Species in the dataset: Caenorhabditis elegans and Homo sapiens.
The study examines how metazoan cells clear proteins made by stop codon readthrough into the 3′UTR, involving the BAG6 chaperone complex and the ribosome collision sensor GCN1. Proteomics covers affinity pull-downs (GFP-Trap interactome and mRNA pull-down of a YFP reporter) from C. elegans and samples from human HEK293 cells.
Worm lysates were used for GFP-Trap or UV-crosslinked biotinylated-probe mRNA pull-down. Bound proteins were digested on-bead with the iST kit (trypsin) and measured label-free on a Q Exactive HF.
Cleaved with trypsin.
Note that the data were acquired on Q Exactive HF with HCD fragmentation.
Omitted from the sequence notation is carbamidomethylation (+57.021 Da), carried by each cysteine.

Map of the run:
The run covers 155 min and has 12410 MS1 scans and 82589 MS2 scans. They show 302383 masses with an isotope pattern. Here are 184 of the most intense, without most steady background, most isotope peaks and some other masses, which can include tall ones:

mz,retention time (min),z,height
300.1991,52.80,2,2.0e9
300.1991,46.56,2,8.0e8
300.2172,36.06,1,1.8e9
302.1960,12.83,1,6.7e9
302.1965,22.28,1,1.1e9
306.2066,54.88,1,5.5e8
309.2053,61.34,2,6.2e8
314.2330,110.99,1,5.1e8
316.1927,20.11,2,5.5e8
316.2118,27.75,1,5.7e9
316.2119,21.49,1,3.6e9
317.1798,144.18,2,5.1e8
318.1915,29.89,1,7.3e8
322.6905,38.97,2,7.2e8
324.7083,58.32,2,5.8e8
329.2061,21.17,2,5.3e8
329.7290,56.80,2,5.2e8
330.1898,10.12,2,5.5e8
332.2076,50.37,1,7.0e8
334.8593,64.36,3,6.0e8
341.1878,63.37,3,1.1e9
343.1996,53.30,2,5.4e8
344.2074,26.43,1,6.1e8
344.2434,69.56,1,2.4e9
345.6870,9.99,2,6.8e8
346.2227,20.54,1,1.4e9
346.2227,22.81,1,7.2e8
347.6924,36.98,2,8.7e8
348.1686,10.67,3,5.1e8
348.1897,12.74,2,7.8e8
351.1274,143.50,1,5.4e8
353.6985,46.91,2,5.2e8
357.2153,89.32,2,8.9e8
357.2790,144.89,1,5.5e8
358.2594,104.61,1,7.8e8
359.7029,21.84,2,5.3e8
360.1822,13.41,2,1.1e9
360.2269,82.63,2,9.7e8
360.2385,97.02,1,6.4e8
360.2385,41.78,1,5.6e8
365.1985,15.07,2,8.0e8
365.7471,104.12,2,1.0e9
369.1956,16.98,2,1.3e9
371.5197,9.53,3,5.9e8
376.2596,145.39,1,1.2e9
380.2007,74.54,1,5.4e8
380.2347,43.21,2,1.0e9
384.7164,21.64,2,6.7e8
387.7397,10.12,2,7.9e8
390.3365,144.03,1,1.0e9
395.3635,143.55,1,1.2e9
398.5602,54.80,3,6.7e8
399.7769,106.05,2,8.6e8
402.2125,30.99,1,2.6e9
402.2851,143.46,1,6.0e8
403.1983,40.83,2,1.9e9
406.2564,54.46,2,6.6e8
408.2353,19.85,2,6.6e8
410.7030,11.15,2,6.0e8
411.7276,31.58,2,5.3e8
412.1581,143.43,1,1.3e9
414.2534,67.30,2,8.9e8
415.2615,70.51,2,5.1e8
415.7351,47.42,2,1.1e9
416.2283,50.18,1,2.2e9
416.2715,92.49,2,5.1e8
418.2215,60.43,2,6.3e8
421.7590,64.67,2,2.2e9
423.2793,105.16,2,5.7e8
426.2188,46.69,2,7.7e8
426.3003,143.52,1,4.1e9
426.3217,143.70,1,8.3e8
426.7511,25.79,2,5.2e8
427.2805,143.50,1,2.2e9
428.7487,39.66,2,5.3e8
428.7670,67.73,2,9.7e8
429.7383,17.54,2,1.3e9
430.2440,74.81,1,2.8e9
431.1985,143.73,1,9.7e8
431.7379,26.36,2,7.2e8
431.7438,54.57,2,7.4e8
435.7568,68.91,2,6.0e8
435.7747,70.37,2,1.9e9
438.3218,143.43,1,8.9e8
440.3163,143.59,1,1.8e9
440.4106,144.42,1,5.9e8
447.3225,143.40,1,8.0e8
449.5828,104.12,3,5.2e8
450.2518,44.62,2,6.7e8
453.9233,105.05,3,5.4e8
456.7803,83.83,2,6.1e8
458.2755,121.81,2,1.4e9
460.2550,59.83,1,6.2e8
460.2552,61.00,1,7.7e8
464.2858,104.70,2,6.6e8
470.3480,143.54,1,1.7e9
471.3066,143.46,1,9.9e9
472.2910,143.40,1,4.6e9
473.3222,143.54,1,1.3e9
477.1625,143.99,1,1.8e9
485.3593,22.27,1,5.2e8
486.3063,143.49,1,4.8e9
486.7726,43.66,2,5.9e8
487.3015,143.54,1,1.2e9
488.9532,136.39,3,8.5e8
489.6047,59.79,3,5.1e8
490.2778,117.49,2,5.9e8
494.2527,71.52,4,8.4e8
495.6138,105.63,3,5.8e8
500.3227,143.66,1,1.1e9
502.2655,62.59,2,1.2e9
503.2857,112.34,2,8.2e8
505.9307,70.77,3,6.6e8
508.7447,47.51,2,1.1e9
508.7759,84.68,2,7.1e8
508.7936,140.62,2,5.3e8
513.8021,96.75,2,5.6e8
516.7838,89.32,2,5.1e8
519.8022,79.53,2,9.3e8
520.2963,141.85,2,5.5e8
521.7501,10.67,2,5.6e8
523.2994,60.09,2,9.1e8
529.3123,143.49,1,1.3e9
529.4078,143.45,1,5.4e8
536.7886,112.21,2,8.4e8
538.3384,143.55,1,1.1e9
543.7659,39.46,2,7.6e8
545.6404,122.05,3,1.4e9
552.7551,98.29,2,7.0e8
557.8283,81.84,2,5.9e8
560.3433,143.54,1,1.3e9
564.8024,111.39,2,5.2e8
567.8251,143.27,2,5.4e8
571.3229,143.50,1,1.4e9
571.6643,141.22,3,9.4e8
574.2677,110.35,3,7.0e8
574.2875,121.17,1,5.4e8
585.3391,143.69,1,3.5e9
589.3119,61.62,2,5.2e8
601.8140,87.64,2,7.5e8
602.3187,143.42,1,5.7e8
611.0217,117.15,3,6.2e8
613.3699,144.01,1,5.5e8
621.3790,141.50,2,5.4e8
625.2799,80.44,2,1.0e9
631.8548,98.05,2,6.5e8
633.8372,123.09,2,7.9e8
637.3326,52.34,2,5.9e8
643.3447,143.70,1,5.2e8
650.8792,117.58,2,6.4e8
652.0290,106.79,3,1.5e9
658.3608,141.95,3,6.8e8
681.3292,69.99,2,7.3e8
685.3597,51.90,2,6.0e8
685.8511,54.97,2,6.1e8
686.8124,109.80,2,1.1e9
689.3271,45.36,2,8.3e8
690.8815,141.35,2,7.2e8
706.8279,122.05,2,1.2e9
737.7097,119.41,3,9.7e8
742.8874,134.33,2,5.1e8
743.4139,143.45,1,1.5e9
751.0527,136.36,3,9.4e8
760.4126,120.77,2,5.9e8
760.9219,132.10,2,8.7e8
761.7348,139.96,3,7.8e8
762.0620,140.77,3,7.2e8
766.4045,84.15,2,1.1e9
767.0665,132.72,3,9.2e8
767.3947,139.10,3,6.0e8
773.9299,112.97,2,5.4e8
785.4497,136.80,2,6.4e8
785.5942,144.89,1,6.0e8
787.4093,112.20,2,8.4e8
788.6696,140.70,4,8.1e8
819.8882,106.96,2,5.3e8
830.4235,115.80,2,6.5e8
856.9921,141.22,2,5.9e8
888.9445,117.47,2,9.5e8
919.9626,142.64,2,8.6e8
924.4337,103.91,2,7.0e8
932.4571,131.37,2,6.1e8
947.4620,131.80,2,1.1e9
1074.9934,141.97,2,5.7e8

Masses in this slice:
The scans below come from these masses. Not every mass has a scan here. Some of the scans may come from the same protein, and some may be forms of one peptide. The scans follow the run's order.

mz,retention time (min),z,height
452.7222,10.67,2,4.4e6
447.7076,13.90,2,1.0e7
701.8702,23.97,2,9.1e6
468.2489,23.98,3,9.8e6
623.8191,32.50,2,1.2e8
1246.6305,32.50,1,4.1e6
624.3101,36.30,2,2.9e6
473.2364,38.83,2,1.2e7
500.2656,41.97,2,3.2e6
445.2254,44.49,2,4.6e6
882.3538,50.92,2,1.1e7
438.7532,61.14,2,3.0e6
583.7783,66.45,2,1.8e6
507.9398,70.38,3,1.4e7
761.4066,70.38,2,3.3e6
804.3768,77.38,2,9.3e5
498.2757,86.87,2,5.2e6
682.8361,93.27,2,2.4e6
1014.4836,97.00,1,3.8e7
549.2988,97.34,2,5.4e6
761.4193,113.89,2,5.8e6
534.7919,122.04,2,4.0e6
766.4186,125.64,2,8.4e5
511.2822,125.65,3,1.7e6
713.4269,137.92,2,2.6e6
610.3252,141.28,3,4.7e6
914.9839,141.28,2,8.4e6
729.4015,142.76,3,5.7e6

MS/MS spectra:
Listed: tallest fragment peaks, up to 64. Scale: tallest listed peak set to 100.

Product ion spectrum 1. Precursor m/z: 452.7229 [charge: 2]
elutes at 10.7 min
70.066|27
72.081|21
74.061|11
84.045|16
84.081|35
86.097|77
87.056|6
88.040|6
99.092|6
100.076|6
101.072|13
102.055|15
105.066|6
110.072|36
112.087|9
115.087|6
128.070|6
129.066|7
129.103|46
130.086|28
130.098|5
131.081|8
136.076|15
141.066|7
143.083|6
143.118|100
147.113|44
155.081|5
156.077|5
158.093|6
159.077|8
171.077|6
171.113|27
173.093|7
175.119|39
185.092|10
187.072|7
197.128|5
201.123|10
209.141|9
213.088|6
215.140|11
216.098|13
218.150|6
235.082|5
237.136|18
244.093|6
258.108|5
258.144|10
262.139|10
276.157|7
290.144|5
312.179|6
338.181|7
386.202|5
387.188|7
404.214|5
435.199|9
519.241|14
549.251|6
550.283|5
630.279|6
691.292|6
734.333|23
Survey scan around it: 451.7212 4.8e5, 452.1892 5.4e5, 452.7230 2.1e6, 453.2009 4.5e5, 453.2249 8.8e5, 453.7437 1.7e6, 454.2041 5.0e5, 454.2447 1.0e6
Best match: GLSQDQEK
Reliability: 0.99
Could also be: -
Peaks accounted for:
mz,ion
84.045,imm. E-H2O
84.081,imm. K-NH3
86.097,imm. L/I
88.040,imm. D
101.072,imm. Q
102.055,imm. E
129.103,y1-H2O
130.086,y1-NH3
143.118,a2
147.113,y1
171.113,b2
258.144,b3
276.157,y2
386.202,b4
387.188,y3-NH3
404.214,y3
519.241,y4
630.279,y5-NH3
734.333,y6

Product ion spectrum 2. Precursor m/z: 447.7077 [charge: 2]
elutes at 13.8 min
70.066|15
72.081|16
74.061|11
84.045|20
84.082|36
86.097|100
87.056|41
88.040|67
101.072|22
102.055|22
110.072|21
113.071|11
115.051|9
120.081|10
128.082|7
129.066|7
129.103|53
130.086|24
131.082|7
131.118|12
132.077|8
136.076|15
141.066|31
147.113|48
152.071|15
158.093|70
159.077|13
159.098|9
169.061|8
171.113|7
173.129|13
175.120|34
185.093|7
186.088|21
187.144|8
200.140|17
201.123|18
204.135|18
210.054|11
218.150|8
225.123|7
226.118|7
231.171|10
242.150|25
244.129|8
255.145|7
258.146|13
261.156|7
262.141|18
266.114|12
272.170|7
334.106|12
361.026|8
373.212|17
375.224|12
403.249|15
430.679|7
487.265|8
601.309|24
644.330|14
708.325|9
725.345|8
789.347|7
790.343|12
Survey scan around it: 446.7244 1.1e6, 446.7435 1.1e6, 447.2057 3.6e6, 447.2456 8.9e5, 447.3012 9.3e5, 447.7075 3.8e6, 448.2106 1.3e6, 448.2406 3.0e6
Best match: no peptide assigned

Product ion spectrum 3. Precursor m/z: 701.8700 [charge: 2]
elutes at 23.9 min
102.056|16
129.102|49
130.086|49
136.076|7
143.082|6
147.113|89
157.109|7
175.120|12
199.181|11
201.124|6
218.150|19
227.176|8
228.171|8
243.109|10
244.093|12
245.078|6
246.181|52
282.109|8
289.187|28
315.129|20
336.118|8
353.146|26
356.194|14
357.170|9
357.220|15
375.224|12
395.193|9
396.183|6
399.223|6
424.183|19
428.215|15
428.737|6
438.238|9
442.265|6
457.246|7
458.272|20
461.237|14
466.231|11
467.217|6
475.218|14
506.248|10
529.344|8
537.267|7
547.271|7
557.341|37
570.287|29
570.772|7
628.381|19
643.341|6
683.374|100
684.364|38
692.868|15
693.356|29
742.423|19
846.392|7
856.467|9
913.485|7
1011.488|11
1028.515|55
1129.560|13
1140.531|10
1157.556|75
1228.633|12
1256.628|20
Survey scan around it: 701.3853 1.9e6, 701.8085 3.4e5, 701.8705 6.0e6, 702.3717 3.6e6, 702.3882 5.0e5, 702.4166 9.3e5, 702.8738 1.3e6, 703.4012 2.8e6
Best match: RTTVVANNGDEVK
Reliability: 0.99
Could also be: -
Peaks accounted for:
mz,ion
102.056,imm. E
129.102,y1-H2O
130.086,y1-NH3
147.113,y1
201.124,int(TV)
228.171,y2-H2O
245.078,int(DE)
246.181,y2
375.224,y3
428.737,b8 2+
457.246,b9 2+
458.272,b4
506.248,b10-NH3 2+
529.344,a5
547.271,y5
557.341,b5
570.772,b11-NH3 2+
628.381,b6
692.868,precursor-H2O 2+
693.356,precursor-NH3 2+
742.423,b7
846.392,y8
856.467,b8
913.485,b9
1011.488,b10-NH3
1028.515,b10
1129.560,a11
1140.531,b11-NH3
1157.556,b11
1228.633,a12
1256.628,b12

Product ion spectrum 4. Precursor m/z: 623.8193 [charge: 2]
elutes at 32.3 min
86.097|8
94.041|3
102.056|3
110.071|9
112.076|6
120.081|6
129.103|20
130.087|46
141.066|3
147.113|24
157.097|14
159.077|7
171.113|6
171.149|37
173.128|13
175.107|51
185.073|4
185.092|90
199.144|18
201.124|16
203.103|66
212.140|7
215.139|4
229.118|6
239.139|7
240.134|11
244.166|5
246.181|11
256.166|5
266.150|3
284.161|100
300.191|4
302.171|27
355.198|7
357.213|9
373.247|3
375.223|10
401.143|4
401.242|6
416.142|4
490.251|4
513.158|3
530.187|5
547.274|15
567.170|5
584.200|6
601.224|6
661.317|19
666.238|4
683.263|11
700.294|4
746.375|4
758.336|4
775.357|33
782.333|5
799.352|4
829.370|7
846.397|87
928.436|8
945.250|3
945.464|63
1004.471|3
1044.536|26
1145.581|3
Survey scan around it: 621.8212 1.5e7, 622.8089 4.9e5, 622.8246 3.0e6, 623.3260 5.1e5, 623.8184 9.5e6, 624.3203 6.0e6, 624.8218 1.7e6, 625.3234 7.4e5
Relative to scan 3, this peptide measures about 156.10 Da lighter. Recurring here: that scan's y1, y2, y3, y5 and y8. Moved by the same mass: that scan's b4 to 302.171 (b3 here), b5 to 401.242 (b4 here).
Best match: TTVVANNGDEVK
Reliability: 0.99
Could also be: -
Peaks accounted for:
mz,ion
102.056,imm. E
129.103,y1-H2O
130.087,y1-NH3
147.113,y1
171.113,int(VA)
171.149,int(VV-CO)
173.128,int(TV-CO)
175.107,a2
185.092,b2-H2O
199.144,int(VV)
201.124,int(TV)
203.103,b2
229.118,int(EV)
246.181,y2
284.161,b3-H2O
300.191,int(TVV)
302.171,b3
357.213,y3-H2O
373.247,a4
375.223,y3
401.143,int(NNGD)
401.242,b4
416.142,int(NGDE)
490.251,y4
547.274,y5
661.317,y6
758.336,y7-NH3
775.357,y7
829.370,y8-NH3
846.397,y8
928.436,y9-NH3
945.464,y9
1044.536,y10
1145.581,y11

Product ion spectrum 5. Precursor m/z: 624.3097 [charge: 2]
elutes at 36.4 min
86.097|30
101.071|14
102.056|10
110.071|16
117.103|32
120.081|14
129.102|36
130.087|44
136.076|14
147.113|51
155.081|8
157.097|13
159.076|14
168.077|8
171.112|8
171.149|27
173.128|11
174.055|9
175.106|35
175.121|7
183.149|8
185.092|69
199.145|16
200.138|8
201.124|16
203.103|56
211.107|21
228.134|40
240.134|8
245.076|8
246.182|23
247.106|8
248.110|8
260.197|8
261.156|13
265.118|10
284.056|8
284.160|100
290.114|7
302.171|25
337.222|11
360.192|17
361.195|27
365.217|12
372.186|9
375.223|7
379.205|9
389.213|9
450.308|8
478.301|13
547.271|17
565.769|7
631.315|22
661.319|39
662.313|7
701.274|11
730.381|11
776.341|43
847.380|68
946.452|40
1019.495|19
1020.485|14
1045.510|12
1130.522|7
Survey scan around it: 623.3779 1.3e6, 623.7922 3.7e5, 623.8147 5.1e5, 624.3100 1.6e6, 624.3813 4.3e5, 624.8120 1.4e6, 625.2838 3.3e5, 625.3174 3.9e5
Against scan 4, this peptide measures about 0.98 Da heavier. The peaks in common include scan 4's b2, b3, y1, y2, y3, y5 and y6. Moved by the same mass: scan 4's y7 to 776.341, y8 to 847.380, y9 to 946.452, y10 to 1045.510.
Best match: TTVVAN(+0.98)NGDEVK
Reliability: 0.85
Could also be: TTVVANN(+0.98)GDEVK - 0.15
Peaks accounted for under the best match:
mz,ion
102.056,imm. E
129.102,y1-H2O
130.087,y1-NH3
147.113,y1
171.112,int(VA)
171.149,int(VV-CO)
173.128,int(TV-CO)
175.106,a2
185.092,b2-H2O
199.145,int(VV)
201.124,int(TV)
203.103,b2
245.076,int(DE)
246.182,y2
284.160,b3-H2O
302.171,b3
375.223,y3
547.271,y5
661.319,y6
776.341,y7
847.380,y8
946.452,y9
1045.510,y10

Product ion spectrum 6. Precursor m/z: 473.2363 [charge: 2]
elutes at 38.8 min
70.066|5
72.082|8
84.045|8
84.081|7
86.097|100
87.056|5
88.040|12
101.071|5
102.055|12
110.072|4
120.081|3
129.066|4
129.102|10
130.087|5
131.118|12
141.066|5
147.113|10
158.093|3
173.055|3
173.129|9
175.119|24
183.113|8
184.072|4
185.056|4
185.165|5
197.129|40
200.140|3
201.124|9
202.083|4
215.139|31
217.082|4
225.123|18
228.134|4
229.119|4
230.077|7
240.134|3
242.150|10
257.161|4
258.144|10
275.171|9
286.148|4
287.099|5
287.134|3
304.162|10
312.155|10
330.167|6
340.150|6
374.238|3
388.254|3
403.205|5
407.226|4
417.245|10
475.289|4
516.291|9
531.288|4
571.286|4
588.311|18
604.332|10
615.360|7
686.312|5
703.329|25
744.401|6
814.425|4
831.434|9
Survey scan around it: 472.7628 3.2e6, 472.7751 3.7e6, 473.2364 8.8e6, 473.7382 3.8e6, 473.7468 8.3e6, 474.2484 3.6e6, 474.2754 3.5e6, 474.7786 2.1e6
Best match: ELDGNLER
Reliability: 0.99
Could also be: -
Peaks accounted for:
mz,ion
84.045,imm. E-H2O
86.097,imm. L/I
87.056,imm. N
88.040,imm. D
102.055,a1
158.093,y1-NH3
173.055,int(DG)
175.119,y1
200.140,int(NL-CO)
215.139,a2
225.123,b2-H2O
228.134,int(NL)
229.119,int(LD)
286.148,y2-H2O
287.099,int(DGN)
287.134,y2-NH3
304.162,y2
330.167,a3
340.150,b3-H2O
417.245,y3
531.288,y4
571.286,y5-NH3
588.311,y5
686.312,y6-NH3
703.329,y6
Another precursor seems to contribute: LSEVINNR (2+, m/z 472.76): b2 201.124, y3 403.205, y4 516.291, y5 615.360, y6 744.401, y7 831.434

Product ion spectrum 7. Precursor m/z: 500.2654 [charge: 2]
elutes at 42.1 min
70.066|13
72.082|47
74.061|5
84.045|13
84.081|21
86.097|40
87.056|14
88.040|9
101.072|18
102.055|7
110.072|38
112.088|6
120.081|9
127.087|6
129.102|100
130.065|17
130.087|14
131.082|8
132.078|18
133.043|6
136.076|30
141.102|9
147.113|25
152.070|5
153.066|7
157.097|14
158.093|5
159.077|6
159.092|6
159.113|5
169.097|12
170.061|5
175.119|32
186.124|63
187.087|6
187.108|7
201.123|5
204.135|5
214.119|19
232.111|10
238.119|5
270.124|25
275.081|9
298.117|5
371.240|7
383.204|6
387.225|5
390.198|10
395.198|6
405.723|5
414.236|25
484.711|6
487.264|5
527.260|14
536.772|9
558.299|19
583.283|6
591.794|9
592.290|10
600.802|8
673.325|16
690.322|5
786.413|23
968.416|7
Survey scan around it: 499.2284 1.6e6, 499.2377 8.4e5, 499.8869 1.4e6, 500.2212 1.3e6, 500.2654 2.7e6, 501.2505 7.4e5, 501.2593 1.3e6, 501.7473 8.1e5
Best match: NVLDASPQR
Reliability: 0.99
Could also be: -
Peaks accounted for:
mz,ion
70.066,imm. P
72.082,imm. V
84.045,imm. Q-NH3
86.097,imm. L/I
87.056,a1
88.040,imm. D
101.072,imm. Q
112.088,imm. R-NH3
158.093,y1-NH3
175.119,y1
186.124,a2
214.119,b2
383.204,y3-NH3
487.264,y4
558.299,y5
673.325,y6
786.413,y7

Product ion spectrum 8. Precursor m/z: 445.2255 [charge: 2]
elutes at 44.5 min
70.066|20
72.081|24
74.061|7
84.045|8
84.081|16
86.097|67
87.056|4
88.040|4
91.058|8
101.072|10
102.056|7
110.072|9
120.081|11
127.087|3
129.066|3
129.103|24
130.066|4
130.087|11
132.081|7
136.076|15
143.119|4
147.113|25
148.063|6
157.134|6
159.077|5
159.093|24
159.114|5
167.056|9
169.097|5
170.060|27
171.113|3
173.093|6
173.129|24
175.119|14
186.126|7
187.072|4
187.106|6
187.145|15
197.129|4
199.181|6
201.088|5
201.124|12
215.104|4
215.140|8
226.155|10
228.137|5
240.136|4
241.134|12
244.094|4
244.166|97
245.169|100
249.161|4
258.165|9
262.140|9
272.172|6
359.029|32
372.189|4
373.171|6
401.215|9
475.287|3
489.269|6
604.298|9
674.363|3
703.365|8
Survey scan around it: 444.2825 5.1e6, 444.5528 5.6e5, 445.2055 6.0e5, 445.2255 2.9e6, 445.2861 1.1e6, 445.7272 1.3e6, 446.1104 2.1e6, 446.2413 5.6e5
Best match: WVDVQDK
Reliability: 0.90
Could also be: -
Peaks accounted for:
mz,ion
72.081,imm. V
84.045,imm. Q-NH3
84.081,imm. K-NH3
88.040,imm. D
101.072,imm. Q
129.103,y1-H2O
130.087,y1-NH3
147.113,y1
159.093,imm. W
258.165,a2
262.140,y2
372.189,y3-H2O
373.171,y3-NH3
489.269,y4
604.298,y5
703.365,y6

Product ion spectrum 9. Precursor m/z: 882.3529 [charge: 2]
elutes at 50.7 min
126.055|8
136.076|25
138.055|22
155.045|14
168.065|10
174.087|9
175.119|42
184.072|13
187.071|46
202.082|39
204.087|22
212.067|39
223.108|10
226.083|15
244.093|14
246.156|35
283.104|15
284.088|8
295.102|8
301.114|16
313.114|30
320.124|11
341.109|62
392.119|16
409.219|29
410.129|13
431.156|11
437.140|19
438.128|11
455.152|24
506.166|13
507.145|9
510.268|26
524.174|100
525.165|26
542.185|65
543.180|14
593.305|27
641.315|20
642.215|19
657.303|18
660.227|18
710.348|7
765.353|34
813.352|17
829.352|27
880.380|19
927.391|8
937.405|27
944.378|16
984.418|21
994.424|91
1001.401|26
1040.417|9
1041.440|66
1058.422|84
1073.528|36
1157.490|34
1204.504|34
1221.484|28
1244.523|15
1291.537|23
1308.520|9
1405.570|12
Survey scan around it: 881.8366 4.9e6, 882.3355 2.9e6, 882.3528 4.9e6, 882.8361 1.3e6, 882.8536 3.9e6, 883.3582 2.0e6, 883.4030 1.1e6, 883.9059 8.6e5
Best match: unknown

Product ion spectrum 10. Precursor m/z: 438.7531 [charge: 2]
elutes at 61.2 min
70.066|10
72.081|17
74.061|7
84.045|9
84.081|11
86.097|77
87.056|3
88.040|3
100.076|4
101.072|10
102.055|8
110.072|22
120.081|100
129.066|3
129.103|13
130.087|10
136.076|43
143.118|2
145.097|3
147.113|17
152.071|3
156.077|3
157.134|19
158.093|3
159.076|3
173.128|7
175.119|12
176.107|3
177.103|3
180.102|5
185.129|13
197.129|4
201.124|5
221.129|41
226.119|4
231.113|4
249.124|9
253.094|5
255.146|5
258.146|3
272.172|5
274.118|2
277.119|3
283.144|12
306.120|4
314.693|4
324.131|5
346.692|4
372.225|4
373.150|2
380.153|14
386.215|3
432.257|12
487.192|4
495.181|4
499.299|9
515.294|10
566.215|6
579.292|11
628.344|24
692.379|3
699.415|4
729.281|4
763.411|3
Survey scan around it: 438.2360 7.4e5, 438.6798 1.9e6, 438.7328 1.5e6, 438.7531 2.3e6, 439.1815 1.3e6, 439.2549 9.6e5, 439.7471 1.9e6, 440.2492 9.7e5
Best match: IAIM(+15.99)REK
Reliability: 0.60
Could also be: LAIM(+15.99)GVTR - 0.25; another sequence or form - 0.15
Peaks accounted for under the best match:
mz,ion
84.045,imm. E-H2O
84.081,imm. K-NH3
86.097,imm. L/I
102.055,imm. E
129.103,y1-H2O
130.087,y1-NH3
147.113,y1
157.134,a2
185.129,b2
258.146,y2-H2O
314.693,y5-CH4SO 2+
346.692,y5 2+
432.257,y3
515.294,y4-CH4SO
579.292,y4
692.379,y5
699.415,y6-CH4SO
763.411,y6

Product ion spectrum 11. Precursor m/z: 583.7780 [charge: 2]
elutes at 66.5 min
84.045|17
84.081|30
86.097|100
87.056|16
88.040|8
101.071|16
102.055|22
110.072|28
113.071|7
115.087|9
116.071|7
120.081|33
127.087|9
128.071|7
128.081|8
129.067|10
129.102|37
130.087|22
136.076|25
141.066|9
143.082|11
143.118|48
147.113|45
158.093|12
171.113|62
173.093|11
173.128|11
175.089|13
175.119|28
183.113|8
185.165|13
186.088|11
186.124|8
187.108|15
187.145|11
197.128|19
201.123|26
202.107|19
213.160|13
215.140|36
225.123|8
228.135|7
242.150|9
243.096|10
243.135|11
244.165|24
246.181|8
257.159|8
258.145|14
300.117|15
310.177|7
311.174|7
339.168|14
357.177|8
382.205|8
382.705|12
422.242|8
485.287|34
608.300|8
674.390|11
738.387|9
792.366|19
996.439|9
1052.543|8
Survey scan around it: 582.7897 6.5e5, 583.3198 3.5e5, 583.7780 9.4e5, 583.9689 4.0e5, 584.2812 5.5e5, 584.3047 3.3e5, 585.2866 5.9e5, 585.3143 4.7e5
Best match: unassigned

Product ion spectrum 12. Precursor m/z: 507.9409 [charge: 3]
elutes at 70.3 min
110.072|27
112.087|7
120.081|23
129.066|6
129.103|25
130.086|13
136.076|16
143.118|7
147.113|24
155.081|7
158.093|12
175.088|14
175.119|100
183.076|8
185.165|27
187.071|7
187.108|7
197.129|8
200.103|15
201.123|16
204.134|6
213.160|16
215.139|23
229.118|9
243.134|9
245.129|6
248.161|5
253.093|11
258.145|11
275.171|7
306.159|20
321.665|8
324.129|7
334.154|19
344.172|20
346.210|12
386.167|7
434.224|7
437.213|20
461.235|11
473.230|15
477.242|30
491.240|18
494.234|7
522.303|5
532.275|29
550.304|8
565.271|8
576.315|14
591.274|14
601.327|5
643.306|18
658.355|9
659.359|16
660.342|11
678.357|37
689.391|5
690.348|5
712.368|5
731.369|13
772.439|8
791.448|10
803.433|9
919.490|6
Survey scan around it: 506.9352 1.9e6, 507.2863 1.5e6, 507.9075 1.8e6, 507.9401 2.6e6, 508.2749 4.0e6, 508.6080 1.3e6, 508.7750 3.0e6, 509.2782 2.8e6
Best match: LAHDIAGLAQADAQK
Reliability: 0.99
Could also be: -
Peaks accounted for:
mz,ion
110.072,imm. H
129.103,y1-H2O
130.086,y1-NH3
147.113,y1
258.145,y2-NH3
275.171,y2
321.665,y6-H2O 2+
324.129,int(AHD)
346.210,y3
386.167,int(AQAD)
437.213,b4
461.235,y4
522.303,a5
532.275,y5
550.304,b5
643.306,y6-NH3
660.342,y6
678.357,b7
731.369,y7
791.448,b8

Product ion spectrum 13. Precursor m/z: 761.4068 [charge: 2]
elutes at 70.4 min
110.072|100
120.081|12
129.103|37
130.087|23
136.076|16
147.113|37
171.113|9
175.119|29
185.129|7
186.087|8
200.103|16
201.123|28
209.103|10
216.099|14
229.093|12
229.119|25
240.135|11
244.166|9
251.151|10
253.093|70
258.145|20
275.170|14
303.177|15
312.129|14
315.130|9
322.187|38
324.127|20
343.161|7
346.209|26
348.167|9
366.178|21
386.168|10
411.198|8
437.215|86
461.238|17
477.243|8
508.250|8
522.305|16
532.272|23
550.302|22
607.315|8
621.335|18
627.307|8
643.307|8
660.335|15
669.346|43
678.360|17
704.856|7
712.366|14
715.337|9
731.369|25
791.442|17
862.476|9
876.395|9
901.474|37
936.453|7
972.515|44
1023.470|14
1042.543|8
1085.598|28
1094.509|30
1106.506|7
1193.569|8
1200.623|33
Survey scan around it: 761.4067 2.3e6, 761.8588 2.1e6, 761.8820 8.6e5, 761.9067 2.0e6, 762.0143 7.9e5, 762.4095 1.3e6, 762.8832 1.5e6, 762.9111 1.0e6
Same neutral mass as scan 12, at another charge and at about the same time. Shared peaks include that scan's b8, y1, y2, y3, y4, y5, y6 and y7.
Best match: LAHDIAGLAQADAQK
Reliability: 0.99
Could also be: -
Peaks accounted for:
mz,ion
110.072,imm. H
129.103,y1-H2O
130.087,y1-NH3
147.113,y1
171.113,int(GL)
185.129,b2
200.103,int(AQ)
201.123,int(DI-CO)
209.103,int(AH)
229.119,int(DI)
253.093,int(HD)
258.145,y2-NH3
275.170,y2
315.130,int(QAD)
322.187,b3
346.209,y3
366.178,int(HDI)
386.168,int(AQAD)
437.215,b4
461.238,y4
522.305,a5
532.272,y5
550.302,b5
621.335,b6
643.307,y6-NH3
660.335,y6
669.346,y13 2+
678.360,b7
704.856,y14 2+
731.369,y7
791.442,b8
862.476,b9
901.474,y9
972.515,y10
1085.598,y11
1200.623,y12
Another precursor seems to contribute: NNTVAFMQAQDQR (2+, m/z 761.86): y1 175.119, b2 229.093, y2 303.177, y7 876.395, y8 1023.470, y9 1094.509, y10 1193.569

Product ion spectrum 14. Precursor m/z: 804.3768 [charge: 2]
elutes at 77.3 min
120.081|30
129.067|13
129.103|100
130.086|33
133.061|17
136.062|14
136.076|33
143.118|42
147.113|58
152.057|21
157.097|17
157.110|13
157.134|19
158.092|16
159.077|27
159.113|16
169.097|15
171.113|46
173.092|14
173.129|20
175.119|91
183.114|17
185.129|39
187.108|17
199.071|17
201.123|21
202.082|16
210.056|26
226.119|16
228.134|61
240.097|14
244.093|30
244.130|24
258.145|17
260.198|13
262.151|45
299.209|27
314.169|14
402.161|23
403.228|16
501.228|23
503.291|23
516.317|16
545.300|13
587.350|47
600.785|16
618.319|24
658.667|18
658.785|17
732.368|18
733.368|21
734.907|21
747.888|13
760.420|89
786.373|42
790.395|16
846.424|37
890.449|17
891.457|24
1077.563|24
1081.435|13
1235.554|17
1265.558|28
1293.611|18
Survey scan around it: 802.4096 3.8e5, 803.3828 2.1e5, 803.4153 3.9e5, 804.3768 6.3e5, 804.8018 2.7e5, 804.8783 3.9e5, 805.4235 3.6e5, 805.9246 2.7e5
Best match: unassigned

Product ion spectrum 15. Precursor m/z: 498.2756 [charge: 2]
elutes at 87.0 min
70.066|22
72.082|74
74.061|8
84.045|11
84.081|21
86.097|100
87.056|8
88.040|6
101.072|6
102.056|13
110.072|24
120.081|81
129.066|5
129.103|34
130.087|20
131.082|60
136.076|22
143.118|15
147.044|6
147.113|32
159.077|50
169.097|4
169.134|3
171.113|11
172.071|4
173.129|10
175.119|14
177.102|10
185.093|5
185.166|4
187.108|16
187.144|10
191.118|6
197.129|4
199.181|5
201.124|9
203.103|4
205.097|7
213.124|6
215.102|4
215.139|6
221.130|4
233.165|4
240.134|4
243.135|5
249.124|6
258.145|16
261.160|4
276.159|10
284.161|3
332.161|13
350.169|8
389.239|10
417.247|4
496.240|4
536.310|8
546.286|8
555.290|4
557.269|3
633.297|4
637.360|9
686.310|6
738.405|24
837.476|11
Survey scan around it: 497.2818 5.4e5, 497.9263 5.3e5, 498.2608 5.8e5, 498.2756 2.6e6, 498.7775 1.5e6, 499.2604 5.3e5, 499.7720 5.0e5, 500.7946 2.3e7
Best match: SAVTTFLEK
Reliability: 0.99
Could also be: -
Peaks accounted for:
mz,ion
72.082,imm. V
74.061,imm. T
84.045,imm. E-H2O
84.081,imm. K-NH3
86.097,imm. L/I
102.056,imm. E
120.081,imm. F
129.103,y1-H2O
130.087,y1-NH3
131.082,a2
143.118,int(AV-CO)
147.113,y1
159.077,b2
171.113,int(AV)
173.129,int(VT-CO)
185.093,int(TT-H2O)
201.124,int(VT)
203.103,int(TT)
215.139,int(LE-CO)
221.130,int(TF-CO)
233.165,int(FL-CO)
240.134,b3-H2O
243.135,int(LE)
249.124,int(TF)
258.145,b3
261.160,int(FL)
276.159,y2
332.161,int(TTF-H2O)
350.169,int(TTF)
389.239,y3
536.310,y4
637.360,y5
738.405,y6
837.476,y7

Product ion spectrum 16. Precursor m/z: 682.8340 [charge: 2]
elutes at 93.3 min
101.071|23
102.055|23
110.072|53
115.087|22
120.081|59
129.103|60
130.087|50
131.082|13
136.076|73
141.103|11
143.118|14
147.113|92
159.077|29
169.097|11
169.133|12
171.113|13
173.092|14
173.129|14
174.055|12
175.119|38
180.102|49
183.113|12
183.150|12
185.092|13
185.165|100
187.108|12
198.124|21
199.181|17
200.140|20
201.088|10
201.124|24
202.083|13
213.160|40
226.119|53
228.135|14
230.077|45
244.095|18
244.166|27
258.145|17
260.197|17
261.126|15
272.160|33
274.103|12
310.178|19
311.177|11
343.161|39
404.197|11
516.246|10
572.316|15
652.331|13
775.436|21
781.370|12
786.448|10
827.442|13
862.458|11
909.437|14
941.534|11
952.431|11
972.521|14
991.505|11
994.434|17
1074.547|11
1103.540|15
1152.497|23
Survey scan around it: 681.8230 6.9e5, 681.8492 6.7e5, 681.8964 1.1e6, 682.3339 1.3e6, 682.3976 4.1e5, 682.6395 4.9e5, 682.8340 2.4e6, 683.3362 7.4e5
Best match: IVAEDADFDEIK
Reliability: 0.80
Could also be: another sequence or form - 0.20
Peaks accounted for:
mz,ion
102.055,imm. E
120.081,imm. F
129.103,y1-H2O
130.087,y1-NH3
147.113,y1
185.165,a2
213.160,b2
260.197,y2
952.431,y8
1152.497,y10
Another precursor seems to contribute: NDLLQEYNVEK (2+, m/z 682.84): b2 230.077, b3 343.161, y5 652.331, y6 781.370, y7 909.437

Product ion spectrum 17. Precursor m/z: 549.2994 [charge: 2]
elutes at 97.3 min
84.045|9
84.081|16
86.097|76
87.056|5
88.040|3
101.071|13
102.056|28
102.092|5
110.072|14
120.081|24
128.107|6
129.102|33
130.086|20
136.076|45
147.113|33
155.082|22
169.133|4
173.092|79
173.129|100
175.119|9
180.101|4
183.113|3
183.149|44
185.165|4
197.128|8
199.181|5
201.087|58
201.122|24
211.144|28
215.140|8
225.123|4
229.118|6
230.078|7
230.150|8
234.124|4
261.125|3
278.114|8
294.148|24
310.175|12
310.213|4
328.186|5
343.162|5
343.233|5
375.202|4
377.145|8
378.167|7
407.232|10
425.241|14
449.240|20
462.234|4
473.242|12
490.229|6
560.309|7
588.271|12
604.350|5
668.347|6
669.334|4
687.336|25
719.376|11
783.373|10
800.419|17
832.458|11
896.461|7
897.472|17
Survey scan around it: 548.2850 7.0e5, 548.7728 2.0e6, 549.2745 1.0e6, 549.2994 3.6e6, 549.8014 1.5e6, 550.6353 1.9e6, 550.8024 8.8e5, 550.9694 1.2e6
Best match: TVPLVDYYK
Reliability: 0.99
Could also be: -
Peaks accounted for:
mz,ion
84.081,imm. K-NH3
86.097,imm. L/I
88.040,imm. D
129.102,y1-H2O
130.086,y1-NH3
136.076,imm. Y
147.113,y1
169.133,int(VP-CO)
173.129,a2
183.113,b2-H2O
183.149,int(PL-CO)
197.128,int(VP)
201.122,b2
211.144,int(PL)
310.175,y2
310.213,int(VPL)
328.186,int(LVD)
378.167,int(VDY)
425.241,int(PLVD)
449.240,y7 2+
473.242,y3
588.271,y4
687.336,y5
800.419,y6
897.472,y7

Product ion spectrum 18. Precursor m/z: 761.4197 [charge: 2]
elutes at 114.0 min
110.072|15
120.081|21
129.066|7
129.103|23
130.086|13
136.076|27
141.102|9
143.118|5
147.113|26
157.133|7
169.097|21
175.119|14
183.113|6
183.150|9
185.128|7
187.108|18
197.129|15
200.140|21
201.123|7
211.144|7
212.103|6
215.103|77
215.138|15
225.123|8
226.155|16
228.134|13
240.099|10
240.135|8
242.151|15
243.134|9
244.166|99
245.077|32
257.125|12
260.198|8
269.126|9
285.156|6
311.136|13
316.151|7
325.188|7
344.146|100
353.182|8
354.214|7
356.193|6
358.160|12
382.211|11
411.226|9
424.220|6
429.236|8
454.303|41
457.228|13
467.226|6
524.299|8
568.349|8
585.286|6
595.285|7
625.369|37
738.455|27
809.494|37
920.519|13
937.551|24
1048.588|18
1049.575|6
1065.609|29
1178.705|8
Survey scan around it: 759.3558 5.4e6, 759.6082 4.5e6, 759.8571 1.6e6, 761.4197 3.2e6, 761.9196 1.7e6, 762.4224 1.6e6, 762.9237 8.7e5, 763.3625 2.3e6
Best match: VDEIQQALGNPLPK
Reliability: 0.99
Could also be: -
Peaks accounted for:
mz,ion
129.103,y1-H2O
130.086,y1-NH3
147.113,y1
157.133,int(AL-CO)
183.150,int(PL-CO)
185.128,int(AL)
187.108,a2
211.144,int(PL)
212.103,int(NP)
215.103,b2
215.138,int(EI-CO)
225.123,int(EI-H2O)
226.155,y2-H2O
242.151,int(IQ)
243.134,int(EI)
244.166,y2
245.077,int(DE)
257.125,int(QQ)
269.126,int(GNP)
285.156,int(LGN)
316.151,a3
325.188,int(NPL)
344.146,b3
356.193,int(ALGN)
358.160,int(DEI)
382.211,int(LGNP)
429.236,a4
454.303,y4
457.228,b4
568.349,y5
585.286,b5
625.369,y6
738.455,y7
809.494,y8
920.519,y9-NH3
937.551,y9
1048.588,y10-NH3
1065.609,y10
1178.705,y11

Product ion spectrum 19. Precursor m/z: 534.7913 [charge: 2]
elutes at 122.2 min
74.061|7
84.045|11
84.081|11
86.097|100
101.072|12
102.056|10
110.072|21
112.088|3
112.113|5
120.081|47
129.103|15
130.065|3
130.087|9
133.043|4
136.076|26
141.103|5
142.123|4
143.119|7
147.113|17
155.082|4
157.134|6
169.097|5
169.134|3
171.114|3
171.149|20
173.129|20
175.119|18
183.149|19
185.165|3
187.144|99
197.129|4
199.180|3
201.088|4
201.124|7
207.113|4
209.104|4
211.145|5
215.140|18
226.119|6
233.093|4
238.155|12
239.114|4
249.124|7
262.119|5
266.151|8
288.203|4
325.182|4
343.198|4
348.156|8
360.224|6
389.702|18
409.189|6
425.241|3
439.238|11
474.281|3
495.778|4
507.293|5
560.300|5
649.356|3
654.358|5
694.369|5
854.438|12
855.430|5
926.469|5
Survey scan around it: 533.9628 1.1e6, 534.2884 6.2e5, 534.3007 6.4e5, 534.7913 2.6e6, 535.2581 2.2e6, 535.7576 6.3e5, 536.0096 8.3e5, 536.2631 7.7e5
Best match: TIAEFFNVK
Reliability: 0.99
Could also be: -
Peaks accounted for:
mz,ion
74.061,a1
84.045,imm. E-H2O
84.081,imm. K-NH3
86.097,imm. L/I
102.056,imm. E
120.081,imm. F
129.103,y1-H2O
130.087,y1-NH3
147.113,y1
187.144,a2
197.129,b2-H2O
201.088,int(AE)
215.140,b2
262.119,int(FN)
343.198,y3-NH3
348.156,int(AEF)
360.224,y3
409.189,int(FFN)
507.293,y4
654.358,y5
854.438,y7

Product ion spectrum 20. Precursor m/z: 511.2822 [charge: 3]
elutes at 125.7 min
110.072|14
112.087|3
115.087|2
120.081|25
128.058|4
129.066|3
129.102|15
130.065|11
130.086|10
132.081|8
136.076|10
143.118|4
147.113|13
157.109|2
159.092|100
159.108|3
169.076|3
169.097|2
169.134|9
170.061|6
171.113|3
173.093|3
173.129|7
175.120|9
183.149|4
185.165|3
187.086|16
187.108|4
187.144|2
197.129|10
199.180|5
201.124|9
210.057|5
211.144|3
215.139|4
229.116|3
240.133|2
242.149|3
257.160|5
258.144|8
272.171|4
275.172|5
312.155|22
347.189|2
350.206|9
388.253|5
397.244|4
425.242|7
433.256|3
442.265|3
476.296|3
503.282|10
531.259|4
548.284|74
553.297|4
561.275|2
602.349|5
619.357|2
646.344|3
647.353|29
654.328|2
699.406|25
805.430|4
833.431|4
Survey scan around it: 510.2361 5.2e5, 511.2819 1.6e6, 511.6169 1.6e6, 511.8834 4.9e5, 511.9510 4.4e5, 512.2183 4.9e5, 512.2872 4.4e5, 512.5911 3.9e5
Best match: RYIDVWPVDLQK
Reliability: 0.99
Could also be: -
Peaks accounted for:
mz,ion
112.087,imm. R-NH3
129.102,y1-H2O
130.086,y1-NH3
136.076,imm. Y
147.113,y1
159.092,imm. W
169.134,int(PV-CO)
197.129,int(PV)
242.149,int(LQ)
257.160,y2-H2O
258.144,y2-NH3
275.172,y2
312.155,int(PVD)
350.206,y6 2+
388.253,y3
425.242,int(PVDL)
433.256,b3
503.282,y4
531.259,b4-NH3
548.284,b4
553.297,int(PVDLQ)
602.349,y5
619.357,a5
647.353,b5
699.406,y6
833.431,b6

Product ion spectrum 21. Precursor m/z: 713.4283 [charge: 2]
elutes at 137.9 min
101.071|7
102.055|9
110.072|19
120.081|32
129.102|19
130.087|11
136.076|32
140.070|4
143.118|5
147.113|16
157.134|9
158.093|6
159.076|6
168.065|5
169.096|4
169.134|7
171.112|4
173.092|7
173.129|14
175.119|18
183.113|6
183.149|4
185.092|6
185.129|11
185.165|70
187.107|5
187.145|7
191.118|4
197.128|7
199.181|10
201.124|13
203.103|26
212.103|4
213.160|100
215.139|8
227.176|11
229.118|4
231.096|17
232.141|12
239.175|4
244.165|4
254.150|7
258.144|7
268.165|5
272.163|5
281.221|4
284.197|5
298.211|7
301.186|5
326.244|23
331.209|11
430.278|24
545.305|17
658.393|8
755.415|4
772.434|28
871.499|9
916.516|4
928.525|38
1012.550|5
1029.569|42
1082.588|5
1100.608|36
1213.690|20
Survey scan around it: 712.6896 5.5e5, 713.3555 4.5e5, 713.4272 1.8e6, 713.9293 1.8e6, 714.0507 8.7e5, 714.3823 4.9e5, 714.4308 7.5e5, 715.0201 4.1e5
Best match: VLLATGVNIDVVGR
Reliability: 0.99
Could also be: -
Peaks accounted for:
mz,ion
157.134,int(LA-CO)
158.093,y1-NH3
159.076,int(TG)
173.092,int(AT)
175.119,y1
185.129,int(LA)
185.165,a2
199.181,int(LL-CO)
201.124,int(ID-CO)
213.160,b2
227.176,int(LL)
229.118,int(ID)
232.141,y2
258.144,int(TGV)
298.211,int(LLA)
326.244,b3
331.209,y3
430.278,y4
545.305,y5
658.393,y6
772.434,y7
871.499,y8
928.525,y9
1012.550,y10-NH3
1029.569,y10
1082.588,y11-H2O
1100.608,y11
1213.690,y12

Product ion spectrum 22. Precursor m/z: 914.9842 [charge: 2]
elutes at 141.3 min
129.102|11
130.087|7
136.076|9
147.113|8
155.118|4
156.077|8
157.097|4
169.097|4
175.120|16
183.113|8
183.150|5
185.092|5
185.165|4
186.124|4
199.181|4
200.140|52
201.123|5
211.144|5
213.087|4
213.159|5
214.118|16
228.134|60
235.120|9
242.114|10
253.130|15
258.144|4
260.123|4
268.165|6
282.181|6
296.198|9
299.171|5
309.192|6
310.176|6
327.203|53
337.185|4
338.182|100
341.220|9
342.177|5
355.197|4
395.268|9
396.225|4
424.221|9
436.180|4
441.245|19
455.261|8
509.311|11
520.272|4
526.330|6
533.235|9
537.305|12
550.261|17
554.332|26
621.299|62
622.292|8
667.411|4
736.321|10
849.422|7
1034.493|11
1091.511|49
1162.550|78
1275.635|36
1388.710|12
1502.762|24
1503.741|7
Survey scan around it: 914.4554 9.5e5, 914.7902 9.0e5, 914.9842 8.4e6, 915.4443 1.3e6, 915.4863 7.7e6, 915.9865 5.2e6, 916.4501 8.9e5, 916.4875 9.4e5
Best match: NLVNLIAGGQIDAPDYR
Reliability: 0.99
Could also be: -
Peaks accounted for:
mz,ion
136.076,imm. Y
169.097,int(AP)
175.120,y1
185.092,int(PD-CO)
185.165,int(LV-CO)
186.124,int(VN-CO)
200.140,a2
213.087,int(PD)
213.159,int(LV)
214.118,int(VN)
228.134,b2
299.171,int(GQI)
309.192,b3-H2O
310.176,b3-NH3
327.203,b3
338.182,y2
341.220,int(NLI)
424.221,b4-NH3
436.180,y3-NH3
441.245,b4
533.235,y4-NH3
537.305,b5-NH3
550.261,y4
554.332,b5
621.299,y5
667.411,b6
736.321,y6
1034.493,y9
1091.511,y10
1162.550,y11
1275.635,y12
1388.710,y13
1502.762,y14

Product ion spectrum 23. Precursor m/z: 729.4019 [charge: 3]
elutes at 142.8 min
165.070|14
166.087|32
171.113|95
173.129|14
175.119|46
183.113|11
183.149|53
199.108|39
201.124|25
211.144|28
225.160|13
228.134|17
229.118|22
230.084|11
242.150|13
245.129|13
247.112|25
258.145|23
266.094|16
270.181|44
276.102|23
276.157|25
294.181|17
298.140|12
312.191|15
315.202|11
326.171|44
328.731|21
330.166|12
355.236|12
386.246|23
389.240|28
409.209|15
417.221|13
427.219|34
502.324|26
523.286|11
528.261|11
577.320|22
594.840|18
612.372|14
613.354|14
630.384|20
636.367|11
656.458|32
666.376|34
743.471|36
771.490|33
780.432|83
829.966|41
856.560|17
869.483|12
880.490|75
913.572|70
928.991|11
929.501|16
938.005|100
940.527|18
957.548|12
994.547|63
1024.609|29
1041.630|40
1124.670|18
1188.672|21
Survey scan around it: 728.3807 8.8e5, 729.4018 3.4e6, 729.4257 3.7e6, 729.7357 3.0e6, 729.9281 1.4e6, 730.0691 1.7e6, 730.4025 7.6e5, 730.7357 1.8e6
Best match: TPLDTVVEFNIADDLLVRR
Reliability: 0.99
Could also be: -
Peaks accounted for:
mz,ion
171.113,a2
173.129,int(TV-CO)
175.119,y1
183.113,int(TV-H2O)
183.149,int(PL-CO)
199.108,b2
201.124,int(TV)
211.144,int(PL)
228.134,int(NI)
229.118,int(LD)
294.181,b3-H2O
312.191,b3
326.171,int(PLD)
328.731,y5 2+
330.166,int(LDT)
386.246,y6 2+
409.209,b4-H2O
427.219,b4
656.458,y5
666.376,y11 2+
771.490,y6
780.432,y13 2+
829.966,y14 2+
869.483,y7-NH3
880.490,y15 2+
928.991,y16-H2O 2+
938.005,y16 2+
940.527,y8-NH3
957.548,y8
994.547,y17 2+
Another precursor seems to contribute: GLVM(+15.99)QGLLQLLEK (2+, m/z 729.43): b3 270.181, y2 276.157, y3 389.240, y4 502.324, y5 630.384, y6 743.471, y8 913.572, y9 1041.630, y10 1188.672

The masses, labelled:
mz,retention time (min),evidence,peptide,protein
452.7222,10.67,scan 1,GLSQDQEK,W03F9.1
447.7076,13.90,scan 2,unknown,-
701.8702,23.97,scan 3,RTTVVANNGDEVK,ule-5
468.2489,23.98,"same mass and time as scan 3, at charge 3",RTTVVANNGDEVK,ule-5
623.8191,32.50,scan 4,TTVVANNGDEVK,ule-5
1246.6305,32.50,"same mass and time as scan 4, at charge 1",TTVVANNGDEVK,ule-5
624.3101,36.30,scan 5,TTVVAN(+0.98)NGDEVK (site uncertain),ule-5
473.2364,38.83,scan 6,ELDGNLER,Solute carrier family 12 member 9 (O44846)
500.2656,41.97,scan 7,NVLDASPQR,Sulfhydryl oxidase (H2KZY5)
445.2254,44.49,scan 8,WVDVQDK,Sulfhydryl oxidase (H2KZY5)
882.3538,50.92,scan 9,unknown,-
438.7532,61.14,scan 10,IAIM(+15.99)REK (uncertain),-
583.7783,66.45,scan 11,unknown,-
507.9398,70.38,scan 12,LAHDIAGLAQADAQK,Sulfhydryl oxidase (H2KZY5)
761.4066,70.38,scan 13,LAHDIAGLAQADAQK,Sulfhydryl oxidase (H2KZY5)
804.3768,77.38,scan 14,unknown,-
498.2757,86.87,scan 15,SAVTTFLEK,W03F9.1
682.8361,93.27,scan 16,IVAEDADFDEIK (uncertain),"cdh-4, if the peptide is right"
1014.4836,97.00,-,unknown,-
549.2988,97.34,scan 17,TVPLVDYYK,let-754
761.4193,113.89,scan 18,VDEIQQALGNPLPK,Sulfhydryl oxidase (H2KZY5)
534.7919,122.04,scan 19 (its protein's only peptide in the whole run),TIAEFFNVK,snf-11 (rests on one peptide)
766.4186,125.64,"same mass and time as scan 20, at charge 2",RYIDVWPVDLQK,Solute carrier family 12 member 9 (O44846)
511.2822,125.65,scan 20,RYIDVWPVDLQK,Solute carrier family 12 member 9 (O44846)
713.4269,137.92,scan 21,VLLATGVNIDVVGR,ule-5
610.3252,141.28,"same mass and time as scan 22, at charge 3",NLVNLIAGGQIDAPDYR,Enoyl reductase (ER) domain-containing protein (Q23624)
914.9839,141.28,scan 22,NLVNLIAGGQIDAPDYR,Enoyl reductase (ER) domain-containing protein (Q23624)
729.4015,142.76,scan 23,TPLDTVVEFNIADDLLVRR,let-754

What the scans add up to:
- Scans 1 and 15: 2 peptides of Zinc finger protein ZPR1 homolog (W03F9.1, O16999). These scans cover residues 133-140 and 371-379 of its 455 residues.
- Scans 3, 4, 5 and 21: 3 peptides of Uterine Lumin Expressed/locailized (ule-5, Q9XWT3). These scans cover residues 135-148 and 153-165 of its 181 residues.
- Scans 6 and 20: 2 peptides of Solute carrier family 12 member 9 (CELE_T04B8.5, O44846). These scans cover residues 727-734 and 777-788 of its 952 residues.
- Scans 7, 8, 12, 13 and 18: 4 peptides of Sulfhydryl oxidase (CELE_F47B7.2, H2KZY5). These scans cover residues 155-169, 269-275, 387-400 and 600-608 of its 678 residues.
- Scans 17 and 23: 2 peptides of Adenylate kinase (let-754, P34346). These scans cover residues 131-149 and 205-213 of its 251 residues.